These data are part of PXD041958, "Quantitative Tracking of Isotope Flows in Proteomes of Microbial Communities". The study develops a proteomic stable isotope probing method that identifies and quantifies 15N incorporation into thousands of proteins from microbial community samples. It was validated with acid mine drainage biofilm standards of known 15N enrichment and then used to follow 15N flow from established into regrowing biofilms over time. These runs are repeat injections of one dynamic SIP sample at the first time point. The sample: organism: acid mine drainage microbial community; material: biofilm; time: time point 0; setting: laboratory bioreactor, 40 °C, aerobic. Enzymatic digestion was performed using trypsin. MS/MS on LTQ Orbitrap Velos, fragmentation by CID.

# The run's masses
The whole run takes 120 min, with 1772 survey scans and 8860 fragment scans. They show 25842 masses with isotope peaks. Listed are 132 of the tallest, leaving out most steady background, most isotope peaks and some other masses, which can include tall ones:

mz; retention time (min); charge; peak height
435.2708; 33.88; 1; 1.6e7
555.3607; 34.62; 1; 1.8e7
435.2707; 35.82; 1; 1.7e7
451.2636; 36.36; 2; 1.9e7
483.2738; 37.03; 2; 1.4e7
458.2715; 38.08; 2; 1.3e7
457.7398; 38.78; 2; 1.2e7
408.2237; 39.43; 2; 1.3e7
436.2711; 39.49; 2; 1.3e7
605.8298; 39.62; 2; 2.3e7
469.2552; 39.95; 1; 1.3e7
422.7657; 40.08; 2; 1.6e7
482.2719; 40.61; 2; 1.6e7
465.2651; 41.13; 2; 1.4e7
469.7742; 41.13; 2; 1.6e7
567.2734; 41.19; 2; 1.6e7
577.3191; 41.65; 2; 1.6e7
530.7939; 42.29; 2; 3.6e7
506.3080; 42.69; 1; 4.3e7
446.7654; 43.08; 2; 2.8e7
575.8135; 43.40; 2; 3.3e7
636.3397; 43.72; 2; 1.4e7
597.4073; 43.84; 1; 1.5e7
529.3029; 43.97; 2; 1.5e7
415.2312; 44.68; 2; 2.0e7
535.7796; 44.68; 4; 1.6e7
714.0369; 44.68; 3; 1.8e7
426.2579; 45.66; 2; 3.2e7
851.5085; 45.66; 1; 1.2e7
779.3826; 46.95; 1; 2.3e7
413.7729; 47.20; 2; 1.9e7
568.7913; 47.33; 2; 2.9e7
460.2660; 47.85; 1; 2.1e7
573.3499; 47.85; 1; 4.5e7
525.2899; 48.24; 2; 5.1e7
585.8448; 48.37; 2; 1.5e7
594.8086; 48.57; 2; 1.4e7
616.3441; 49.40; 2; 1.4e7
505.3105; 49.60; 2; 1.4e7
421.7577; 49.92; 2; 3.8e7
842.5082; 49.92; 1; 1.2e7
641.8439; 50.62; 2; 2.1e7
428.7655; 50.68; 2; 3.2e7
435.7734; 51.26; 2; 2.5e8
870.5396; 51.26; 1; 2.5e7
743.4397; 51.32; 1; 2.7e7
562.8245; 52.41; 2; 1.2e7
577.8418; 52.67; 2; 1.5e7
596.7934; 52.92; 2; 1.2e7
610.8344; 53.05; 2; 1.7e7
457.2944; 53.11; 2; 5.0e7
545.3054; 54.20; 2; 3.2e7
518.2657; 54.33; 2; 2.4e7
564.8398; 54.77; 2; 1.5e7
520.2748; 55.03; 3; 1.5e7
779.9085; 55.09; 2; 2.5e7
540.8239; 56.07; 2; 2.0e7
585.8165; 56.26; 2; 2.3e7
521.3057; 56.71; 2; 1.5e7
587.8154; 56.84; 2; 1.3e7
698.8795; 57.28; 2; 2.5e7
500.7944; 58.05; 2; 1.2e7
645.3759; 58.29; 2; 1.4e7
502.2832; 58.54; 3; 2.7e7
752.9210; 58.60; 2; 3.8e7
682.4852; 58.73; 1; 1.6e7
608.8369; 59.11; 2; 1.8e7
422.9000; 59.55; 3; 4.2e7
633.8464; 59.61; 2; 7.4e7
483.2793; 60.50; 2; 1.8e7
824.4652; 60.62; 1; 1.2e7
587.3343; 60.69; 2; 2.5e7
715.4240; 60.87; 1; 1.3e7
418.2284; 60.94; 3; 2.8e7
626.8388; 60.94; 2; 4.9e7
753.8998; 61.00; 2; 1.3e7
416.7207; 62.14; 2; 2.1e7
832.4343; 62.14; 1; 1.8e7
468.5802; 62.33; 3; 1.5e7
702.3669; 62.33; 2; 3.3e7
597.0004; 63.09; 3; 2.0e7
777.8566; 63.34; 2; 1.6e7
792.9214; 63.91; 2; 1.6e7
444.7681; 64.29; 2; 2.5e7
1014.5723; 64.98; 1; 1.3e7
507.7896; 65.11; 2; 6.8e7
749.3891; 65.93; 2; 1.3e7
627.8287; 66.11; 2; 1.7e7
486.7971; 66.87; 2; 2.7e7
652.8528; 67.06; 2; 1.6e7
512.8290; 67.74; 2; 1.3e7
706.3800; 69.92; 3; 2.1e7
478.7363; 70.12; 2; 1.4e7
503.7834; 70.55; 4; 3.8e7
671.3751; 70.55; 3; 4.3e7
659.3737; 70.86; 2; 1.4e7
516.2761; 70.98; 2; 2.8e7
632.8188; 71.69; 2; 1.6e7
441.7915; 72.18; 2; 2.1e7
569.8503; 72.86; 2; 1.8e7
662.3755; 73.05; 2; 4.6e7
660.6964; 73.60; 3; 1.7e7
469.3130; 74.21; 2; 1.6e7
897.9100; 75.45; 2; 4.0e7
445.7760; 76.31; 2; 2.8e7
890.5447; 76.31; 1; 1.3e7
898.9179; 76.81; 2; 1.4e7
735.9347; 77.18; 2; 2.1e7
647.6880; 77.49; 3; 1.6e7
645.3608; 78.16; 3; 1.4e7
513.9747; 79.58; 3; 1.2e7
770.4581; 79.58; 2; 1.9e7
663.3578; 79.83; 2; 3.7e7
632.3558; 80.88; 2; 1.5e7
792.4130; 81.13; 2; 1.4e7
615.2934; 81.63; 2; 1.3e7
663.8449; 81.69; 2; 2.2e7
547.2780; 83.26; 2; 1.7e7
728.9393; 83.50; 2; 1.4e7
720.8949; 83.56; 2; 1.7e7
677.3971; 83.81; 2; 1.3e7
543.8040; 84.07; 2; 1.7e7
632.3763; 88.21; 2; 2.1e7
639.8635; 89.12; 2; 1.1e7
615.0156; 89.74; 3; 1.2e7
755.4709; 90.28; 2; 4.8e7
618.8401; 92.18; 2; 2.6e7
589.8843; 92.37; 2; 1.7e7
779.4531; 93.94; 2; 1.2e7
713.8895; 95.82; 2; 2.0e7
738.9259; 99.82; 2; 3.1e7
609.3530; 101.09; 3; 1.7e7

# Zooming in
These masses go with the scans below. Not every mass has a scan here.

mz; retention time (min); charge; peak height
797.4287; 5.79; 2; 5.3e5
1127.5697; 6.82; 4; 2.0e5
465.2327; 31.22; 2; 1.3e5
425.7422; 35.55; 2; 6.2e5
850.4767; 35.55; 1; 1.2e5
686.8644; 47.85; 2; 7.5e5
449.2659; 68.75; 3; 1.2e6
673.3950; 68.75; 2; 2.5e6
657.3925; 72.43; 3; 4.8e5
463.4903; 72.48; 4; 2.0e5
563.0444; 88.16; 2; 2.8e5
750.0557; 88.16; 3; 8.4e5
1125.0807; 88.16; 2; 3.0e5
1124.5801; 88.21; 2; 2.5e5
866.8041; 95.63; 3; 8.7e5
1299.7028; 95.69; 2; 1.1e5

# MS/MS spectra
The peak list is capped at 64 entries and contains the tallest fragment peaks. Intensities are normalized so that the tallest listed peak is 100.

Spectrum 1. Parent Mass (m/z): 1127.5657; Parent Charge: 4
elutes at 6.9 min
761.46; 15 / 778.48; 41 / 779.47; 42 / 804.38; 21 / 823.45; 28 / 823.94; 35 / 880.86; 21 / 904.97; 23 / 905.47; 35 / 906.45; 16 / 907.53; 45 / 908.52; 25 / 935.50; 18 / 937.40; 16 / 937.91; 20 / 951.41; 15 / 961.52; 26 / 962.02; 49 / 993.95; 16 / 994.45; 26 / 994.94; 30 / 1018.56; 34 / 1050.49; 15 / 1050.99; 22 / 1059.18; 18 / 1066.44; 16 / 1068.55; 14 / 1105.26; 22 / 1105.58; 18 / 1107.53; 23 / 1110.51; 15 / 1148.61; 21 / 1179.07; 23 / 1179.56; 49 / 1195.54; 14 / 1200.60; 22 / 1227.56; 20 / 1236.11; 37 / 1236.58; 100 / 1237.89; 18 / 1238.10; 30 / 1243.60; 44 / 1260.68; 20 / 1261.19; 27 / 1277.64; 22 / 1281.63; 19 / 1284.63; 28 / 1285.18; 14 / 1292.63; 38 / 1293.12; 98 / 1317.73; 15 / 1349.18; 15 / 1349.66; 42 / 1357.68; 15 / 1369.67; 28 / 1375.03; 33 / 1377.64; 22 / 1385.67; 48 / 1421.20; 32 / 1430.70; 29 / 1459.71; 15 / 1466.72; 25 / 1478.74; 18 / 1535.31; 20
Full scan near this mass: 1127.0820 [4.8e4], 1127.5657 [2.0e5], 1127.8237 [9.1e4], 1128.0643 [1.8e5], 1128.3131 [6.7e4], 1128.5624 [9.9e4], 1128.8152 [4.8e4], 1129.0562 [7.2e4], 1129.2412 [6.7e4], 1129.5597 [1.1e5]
Ions assigned: none made
Likeliest peptide: no confident match

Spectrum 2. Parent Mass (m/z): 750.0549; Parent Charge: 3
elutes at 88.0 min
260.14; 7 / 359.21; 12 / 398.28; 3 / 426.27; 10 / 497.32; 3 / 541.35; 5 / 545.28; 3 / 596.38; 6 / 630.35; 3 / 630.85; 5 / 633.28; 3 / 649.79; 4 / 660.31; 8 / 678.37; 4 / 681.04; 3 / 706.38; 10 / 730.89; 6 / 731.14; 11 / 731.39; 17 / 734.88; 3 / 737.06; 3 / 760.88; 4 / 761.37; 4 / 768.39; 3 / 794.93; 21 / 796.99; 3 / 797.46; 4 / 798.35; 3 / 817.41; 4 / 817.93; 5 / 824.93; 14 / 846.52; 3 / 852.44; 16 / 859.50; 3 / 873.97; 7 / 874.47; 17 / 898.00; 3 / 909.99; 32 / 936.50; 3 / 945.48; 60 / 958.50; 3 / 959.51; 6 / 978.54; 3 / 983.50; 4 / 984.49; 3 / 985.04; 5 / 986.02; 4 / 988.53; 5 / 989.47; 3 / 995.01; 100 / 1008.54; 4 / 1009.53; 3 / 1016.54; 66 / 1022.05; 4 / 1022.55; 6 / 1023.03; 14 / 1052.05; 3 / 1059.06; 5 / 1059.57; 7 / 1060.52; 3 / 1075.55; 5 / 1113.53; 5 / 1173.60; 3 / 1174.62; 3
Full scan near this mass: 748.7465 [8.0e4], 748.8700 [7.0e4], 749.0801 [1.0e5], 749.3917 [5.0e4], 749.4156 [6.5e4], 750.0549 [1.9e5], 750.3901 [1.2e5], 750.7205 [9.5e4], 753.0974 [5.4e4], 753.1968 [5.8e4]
Ions assigned:
731.39: y7
859.50: y8
988.53: y9
1075.55: y10
630.35: y12(2+)
794.93: y15(2+)
852.44: y16(2+)
945.48: y17(2+)
995.01: y18(2+)
1059.06: y19(2+)
706.38: y19(3+)
260.14: b2
359.21: b3
660.31: b5
989.47: b8
1060.52: b9
1173.60: b10
958.50: b17(2+)
1023.03: b18(2+)
986.02: y18-H2O(2+)
1059.57: y19(2+) 13C
Likeliest peptide: MKVWDSLEALSEKGEVLEGK
Match probability: 99%
Close rivals: -

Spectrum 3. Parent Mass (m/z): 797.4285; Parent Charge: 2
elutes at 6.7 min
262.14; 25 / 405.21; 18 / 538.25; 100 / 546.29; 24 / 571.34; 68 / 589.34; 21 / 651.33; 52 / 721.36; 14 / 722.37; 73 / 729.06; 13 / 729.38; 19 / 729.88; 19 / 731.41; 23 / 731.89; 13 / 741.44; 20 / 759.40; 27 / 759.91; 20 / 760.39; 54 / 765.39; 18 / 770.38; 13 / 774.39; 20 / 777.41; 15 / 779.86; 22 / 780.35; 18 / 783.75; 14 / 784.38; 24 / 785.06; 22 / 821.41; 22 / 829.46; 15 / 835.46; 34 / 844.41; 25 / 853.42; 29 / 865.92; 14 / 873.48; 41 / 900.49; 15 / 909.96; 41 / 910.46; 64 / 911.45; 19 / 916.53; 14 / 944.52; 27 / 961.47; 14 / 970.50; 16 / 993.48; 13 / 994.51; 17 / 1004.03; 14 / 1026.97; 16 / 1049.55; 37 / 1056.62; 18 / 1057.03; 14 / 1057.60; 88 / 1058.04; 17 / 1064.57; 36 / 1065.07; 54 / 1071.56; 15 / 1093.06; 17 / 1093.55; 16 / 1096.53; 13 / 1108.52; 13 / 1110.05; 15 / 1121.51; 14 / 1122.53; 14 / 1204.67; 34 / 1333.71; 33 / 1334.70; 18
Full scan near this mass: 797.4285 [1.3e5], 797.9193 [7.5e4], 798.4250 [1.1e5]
Ions assigned:
262.14: y2
538.25: y4
651.33: y5
722.37: y6
835.46: y7
1049.55: y9
759.40: b7
759.91: y13-H2O(2+)
731.41: a7
405.21: internal FEK
Likeliest peptide: GLNFLDVLALFEKD
Match probability: 85%
Close rivals: -

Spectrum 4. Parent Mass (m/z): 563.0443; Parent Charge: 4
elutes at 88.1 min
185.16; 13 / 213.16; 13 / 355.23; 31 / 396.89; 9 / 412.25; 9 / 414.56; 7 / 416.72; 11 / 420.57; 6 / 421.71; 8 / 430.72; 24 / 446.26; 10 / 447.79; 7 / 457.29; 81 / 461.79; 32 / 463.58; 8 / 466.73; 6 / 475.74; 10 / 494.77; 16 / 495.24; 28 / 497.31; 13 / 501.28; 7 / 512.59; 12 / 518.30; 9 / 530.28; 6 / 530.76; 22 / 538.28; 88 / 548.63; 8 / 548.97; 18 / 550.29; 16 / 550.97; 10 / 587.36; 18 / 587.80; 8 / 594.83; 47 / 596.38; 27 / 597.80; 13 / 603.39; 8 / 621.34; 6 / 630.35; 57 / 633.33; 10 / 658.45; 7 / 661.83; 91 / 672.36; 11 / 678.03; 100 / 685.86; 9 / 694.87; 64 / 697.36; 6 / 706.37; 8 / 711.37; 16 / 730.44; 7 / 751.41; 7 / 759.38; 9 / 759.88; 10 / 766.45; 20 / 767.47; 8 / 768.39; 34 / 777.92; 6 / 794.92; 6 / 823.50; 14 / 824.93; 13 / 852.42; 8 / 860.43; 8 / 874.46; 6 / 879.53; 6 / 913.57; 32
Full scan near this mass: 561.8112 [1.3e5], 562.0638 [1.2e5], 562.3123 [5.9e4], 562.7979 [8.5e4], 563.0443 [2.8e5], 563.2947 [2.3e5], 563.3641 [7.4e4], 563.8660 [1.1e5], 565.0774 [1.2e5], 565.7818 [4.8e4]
Ions assigned:
446.26: y4
494.77: y9(2+)
538.28: y10(2+)
594.83: y11(2+)
396.89: y11(3+)
630.35: y12(2+)
420.57: y12(3+)
694.87: y13(2+)
463.58: y13(3+)
751.41: y14(2+)
501.28: y14(3+)
794.92: y15(2+)
530.28: y15(3+)
706.37: y19(3+)
860.43: b7
430.72: b7(2+)
495.24: b8(2+)
530.76: b9(2+)
852.42: b15(2+)
621.34: y12-H2O(2+)
685.86: y13-H2O(2+)
421.71: b7-H2O(2+)
Likeliest peptide: MKVWDSLEALSEKGEVLEGK via the M+1 peak
Match probability: 99%
Close rivals: -

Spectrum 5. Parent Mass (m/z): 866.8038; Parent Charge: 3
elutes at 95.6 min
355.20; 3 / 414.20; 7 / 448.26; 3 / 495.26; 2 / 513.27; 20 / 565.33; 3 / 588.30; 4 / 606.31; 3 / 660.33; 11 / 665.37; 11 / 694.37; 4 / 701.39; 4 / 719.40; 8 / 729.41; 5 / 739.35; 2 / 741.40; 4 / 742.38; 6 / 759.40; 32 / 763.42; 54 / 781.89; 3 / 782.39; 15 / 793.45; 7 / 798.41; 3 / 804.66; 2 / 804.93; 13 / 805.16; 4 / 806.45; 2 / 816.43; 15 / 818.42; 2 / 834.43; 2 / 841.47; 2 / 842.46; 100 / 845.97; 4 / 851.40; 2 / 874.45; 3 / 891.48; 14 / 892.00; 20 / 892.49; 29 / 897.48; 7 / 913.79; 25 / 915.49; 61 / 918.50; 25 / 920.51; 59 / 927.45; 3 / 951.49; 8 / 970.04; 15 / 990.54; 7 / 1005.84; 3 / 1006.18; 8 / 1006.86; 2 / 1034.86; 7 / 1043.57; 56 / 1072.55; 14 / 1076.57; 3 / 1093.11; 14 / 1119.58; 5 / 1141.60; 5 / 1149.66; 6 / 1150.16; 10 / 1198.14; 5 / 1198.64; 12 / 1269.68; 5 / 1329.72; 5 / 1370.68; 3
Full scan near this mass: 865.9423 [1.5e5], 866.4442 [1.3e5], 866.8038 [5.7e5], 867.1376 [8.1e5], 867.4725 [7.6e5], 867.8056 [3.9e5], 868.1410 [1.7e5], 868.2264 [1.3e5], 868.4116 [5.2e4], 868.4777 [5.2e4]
Ions assigned:
448.26: y4
763.42: y7
891.48: y8
990.54: y9
1119.58: y10
1329.72: y12
665.37: y12(2+)
729.41: y13(2+)
842.46: y15(2+)
892.00: y16(2+)
920.51: y17(2+)
970.04: y18(2+)
1043.57: y19(2+)
1093.11: y20(2+)
1149.66: y21(2+)
414.20: b4
513.27: b5
660.33: b6
759.40: b7
816.43: b8
915.49: b9
1141.60: b11
1269.68: b12
804.93: b15(2+)
918.50: b17(2+)
1198.14: b22(2+)
874.45: y8-NH3
495.26: b5-H2O
742.38: b7-NH3
798.41: b8-H2O
897.48: b9-H2O
355.20: internal PEK
565.33: internal PEKPI
892.49: y16(2+) 13C
1150.16: y21(2+) 13C
1198.64: b22(2+) 13C
Likeliest peptide: DGQLVFVGVPEKPIEVQPFAMIGK
Match probability: 99%
Close rivals: -

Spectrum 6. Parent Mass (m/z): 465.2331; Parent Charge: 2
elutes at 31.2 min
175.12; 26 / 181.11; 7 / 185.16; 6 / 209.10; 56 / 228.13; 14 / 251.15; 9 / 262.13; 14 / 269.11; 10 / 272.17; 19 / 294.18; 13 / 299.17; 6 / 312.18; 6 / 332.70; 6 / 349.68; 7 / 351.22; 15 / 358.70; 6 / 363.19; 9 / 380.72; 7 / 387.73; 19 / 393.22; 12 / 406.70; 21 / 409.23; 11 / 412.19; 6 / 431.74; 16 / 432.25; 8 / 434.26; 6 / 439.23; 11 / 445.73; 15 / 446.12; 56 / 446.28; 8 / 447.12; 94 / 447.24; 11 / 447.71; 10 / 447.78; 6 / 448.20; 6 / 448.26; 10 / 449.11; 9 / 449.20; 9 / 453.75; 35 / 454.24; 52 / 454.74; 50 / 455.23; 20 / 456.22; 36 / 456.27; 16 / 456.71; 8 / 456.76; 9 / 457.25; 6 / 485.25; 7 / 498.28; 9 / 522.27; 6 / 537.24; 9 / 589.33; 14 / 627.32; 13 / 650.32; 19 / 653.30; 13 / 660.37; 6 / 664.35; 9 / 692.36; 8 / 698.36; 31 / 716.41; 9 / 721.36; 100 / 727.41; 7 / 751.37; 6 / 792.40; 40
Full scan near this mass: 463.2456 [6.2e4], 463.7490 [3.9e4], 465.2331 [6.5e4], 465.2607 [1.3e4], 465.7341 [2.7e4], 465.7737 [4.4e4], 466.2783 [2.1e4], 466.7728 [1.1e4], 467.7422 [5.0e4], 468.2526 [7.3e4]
Ions assigned:
175.12: y1
393.22: y3
522.27: y4
650.32: y5
721.36: y6
792.40: y7
209.10: b2
537.24: b5
262.13: b3-H2O
181.11: a2
Likeliest peptide: HAAQEFAR
Match probability: 99%
Close rivals: -

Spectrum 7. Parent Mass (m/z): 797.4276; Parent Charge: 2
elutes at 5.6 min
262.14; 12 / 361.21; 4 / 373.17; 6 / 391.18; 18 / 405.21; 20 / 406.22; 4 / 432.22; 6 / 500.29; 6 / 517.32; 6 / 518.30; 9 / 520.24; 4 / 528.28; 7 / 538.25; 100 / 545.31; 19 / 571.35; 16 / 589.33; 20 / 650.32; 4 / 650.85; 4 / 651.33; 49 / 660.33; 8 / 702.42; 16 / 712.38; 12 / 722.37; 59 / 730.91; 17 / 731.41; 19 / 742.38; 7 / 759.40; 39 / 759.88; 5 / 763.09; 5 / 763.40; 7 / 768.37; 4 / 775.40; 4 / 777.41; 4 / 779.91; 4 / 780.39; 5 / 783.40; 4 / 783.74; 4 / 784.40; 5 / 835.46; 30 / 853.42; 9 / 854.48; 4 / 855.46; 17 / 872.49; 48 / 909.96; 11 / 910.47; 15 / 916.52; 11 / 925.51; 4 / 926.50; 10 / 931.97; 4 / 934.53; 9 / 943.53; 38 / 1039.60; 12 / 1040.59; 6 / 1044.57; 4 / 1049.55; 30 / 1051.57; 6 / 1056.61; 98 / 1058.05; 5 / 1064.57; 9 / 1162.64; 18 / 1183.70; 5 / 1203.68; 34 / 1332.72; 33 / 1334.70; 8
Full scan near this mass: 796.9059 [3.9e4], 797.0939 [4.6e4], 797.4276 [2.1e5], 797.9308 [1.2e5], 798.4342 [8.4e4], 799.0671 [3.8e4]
Same precursor as scan 3. The peaks in common include scan 3's b7, y2, y4, y5, y6, y7 and y9.
Ions assigned:
262.14: y2
391.18: y3
538.25: y4
651.33: y5
722.37: y6
835.46: y7
934.53: y8
1049.55: y9
1162.64: y10
712.38: y12(2+)
432.22: b4
545.31: b5
660.33: b6
759.40: b7
872.49: b8
943.53: b9
1056.61: b10
1203.68: b11
1332.72: b12
730.91: b13(2+)
373.17: y3-H2O
520.24: y4-H2O
528.28: b5-NH3
742.38: b7-NH3
854.48: b8-H2O
855.46: b8-NH3
925.51: b9-H2O
926.50: b9-NH3
517.32: a5
731.41: a7
405.21: internal FEK
518.30: internal LFEK
Likeliest peptide: GLNFLDVLALFEKD
Match probability: 99%
Close rivals: -

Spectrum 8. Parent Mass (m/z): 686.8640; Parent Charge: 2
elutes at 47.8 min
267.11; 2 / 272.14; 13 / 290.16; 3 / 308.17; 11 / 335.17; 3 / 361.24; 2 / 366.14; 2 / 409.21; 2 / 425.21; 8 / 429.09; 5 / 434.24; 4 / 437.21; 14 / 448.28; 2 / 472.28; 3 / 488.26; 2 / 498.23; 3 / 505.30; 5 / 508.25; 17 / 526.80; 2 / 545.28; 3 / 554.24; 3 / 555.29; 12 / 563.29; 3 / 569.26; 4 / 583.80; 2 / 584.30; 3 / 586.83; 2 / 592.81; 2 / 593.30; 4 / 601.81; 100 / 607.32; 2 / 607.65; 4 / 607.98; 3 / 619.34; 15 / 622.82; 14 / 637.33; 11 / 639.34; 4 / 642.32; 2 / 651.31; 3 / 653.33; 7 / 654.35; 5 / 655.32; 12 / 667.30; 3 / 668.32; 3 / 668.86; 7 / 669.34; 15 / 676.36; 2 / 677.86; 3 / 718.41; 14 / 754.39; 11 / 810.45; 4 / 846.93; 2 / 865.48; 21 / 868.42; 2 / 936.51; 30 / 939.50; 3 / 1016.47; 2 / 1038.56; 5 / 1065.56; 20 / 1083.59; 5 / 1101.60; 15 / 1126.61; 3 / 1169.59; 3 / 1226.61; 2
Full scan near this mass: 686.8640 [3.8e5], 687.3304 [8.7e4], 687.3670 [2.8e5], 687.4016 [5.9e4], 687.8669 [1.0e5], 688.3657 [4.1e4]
Ions assigned:
361.24: y3
448.28: y4
505.30: y5
619.34: y6
718.41: y7
865.48: y8
936.51: y9
1065.56: y10
601.81: y11(2+)
637.33: y12(2+)
308.17: b3
437.21: b4
508.25: b5
655.32: b6
754.39: b7
868.42: b8
1226.61: b12
592.81: y11-H2O(2+)
593.30: y11-NH3(2+)
290.16: b3-H2O
498.23: b10-NH3(2+)
677.86: precursor-H2O(2+)
267.11: internal HE
Likeliest peptide: VAHEAFVNGSTLK
Match probability: 99%
Close rivals: -

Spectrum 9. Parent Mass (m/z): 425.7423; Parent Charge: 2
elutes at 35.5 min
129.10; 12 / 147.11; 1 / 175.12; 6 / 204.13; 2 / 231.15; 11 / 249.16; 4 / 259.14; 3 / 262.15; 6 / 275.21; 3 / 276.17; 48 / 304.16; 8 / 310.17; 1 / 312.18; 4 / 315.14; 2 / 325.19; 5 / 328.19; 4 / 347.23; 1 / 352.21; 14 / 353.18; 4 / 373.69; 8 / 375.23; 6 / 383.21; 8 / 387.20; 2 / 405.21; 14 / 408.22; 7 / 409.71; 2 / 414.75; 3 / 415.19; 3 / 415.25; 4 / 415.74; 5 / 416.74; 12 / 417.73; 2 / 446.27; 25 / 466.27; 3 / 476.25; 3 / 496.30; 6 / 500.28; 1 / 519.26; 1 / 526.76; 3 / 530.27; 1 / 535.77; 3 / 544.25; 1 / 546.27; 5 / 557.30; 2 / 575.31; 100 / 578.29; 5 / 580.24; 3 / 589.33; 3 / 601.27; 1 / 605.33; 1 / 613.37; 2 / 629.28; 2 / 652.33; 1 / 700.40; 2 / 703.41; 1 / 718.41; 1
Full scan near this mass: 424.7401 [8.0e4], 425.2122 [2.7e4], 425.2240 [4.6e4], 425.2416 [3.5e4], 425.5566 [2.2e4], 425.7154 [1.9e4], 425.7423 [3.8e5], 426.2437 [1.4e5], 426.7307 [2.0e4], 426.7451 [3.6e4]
Ions assigned:
175.12: y1
262.15: y2
375.23: y3
446.27: y4
575.31: y5
703.41: y6
352.21: y6(2+)
276.17: b2
405.21: b3
476.25: b4
589.33: b5
557.30: y5-H2O
259.14: b2-NH3
387.20: b3-H2O
416.74: precursor-H2O(2+)
Likeliest peptide: FKEAISR
Match probability: 95%
Close rivals: -

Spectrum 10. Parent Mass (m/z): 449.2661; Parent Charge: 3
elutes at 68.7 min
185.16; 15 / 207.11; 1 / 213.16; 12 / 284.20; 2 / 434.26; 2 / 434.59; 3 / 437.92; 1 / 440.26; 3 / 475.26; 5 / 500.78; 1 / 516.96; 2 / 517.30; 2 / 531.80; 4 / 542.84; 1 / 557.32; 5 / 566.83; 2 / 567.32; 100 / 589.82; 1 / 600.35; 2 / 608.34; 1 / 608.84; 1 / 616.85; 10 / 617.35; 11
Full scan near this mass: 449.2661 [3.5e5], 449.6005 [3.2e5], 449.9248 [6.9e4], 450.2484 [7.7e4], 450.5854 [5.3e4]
Ions assigned:
475.26: y8(2+)
531.80: y9(2+)
567.32: y10(2+)
616.85: y11(2+)
213.16: b2
284.20: b3
608.34: y11-NH3(2+)
185.16: a2
608.84: y11-NH3(2+) 13C
617.35: y11(2+) 13C
Likeliest peptide: IVAIGIFDNQKK
Match probability: 99%
Close rivals: -

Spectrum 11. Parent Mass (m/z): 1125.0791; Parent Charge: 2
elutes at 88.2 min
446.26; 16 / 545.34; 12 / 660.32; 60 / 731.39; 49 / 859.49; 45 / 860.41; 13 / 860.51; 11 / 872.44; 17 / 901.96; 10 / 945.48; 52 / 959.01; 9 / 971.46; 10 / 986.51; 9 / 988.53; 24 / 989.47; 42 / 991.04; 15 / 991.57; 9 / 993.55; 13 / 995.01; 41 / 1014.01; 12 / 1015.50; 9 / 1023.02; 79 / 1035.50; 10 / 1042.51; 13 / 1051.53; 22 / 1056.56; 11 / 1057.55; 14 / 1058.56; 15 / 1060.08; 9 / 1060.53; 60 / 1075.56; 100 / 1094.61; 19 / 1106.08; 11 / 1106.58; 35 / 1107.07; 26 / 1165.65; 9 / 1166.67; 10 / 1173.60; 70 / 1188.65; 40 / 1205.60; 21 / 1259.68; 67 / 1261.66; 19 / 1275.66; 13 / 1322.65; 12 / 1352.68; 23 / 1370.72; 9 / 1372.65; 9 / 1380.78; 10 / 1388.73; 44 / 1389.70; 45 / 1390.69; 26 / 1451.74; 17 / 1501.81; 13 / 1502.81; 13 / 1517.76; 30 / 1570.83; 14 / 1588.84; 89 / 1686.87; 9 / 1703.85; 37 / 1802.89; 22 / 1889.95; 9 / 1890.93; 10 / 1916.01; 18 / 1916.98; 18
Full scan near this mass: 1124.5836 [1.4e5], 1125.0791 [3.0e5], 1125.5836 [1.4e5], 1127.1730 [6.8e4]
Ions assigned:
446.26: y4
731.39: y7
859.49: y8
988.53: y9
1075.56: y10
1188.65: y11
1259.68: y12
1388.73: y13
1501.81: y14
1588.84: y15
1889.95: y17
945.48: y17(2+)
995.01: y18(2+)
660.32: b5
989.47: b8
1060.53: b9
1173.60: b10
1517.76: b13
1703.85: b15
1802.89: b16
901.96: b16(2+)
1916.01: b17
1023.02: b18(2+)
1051.53: b19(2+)
1057.55: y10-H2O
1370.72: y13-H2O
1570.83: y15-H2O
986.51: y18-NH3(2+)
971.46: b8-H2O
1042.51: b9-H2O
1372.65: b12-NH3
1014.01: b18-H2O(2+)
1058.56: y10-H2O 13C
1502.81: y14 13C
Likeliest peptide: MKVWDSLEALSEKGEVLEGK via the M+1 peak
Match probability: 99%
Close rivals: -

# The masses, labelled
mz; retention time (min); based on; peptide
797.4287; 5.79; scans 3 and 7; GLNFLDVLALFEKD
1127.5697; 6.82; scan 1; unknown
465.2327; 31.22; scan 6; HAAQEFAR
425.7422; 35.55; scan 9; FKEAISR
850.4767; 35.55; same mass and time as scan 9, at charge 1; FKEAISR
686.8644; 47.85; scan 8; VAHEAFVNGSTLK
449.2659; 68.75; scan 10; IVAIGIFDNQKK
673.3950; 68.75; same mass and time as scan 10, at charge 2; IVAIGIFDNQKK
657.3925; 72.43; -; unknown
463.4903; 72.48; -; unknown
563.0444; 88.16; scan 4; MKVWDSLEALSEKGEVLEGK via the M+1 peak
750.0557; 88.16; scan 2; MKVWDSLEALSEKGEVLEGK
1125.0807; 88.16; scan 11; MKVWDSLEALSEKGEVLEGK via the M+1 peak
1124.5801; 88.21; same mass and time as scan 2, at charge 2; MKVWDSLEALSEKGEVLEGK
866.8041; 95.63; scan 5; DGQLVFVGVPEKPIEVQPFAMIGK
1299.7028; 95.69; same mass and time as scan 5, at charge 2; DGQLVFVGVPEKPIEVQPFAMIGK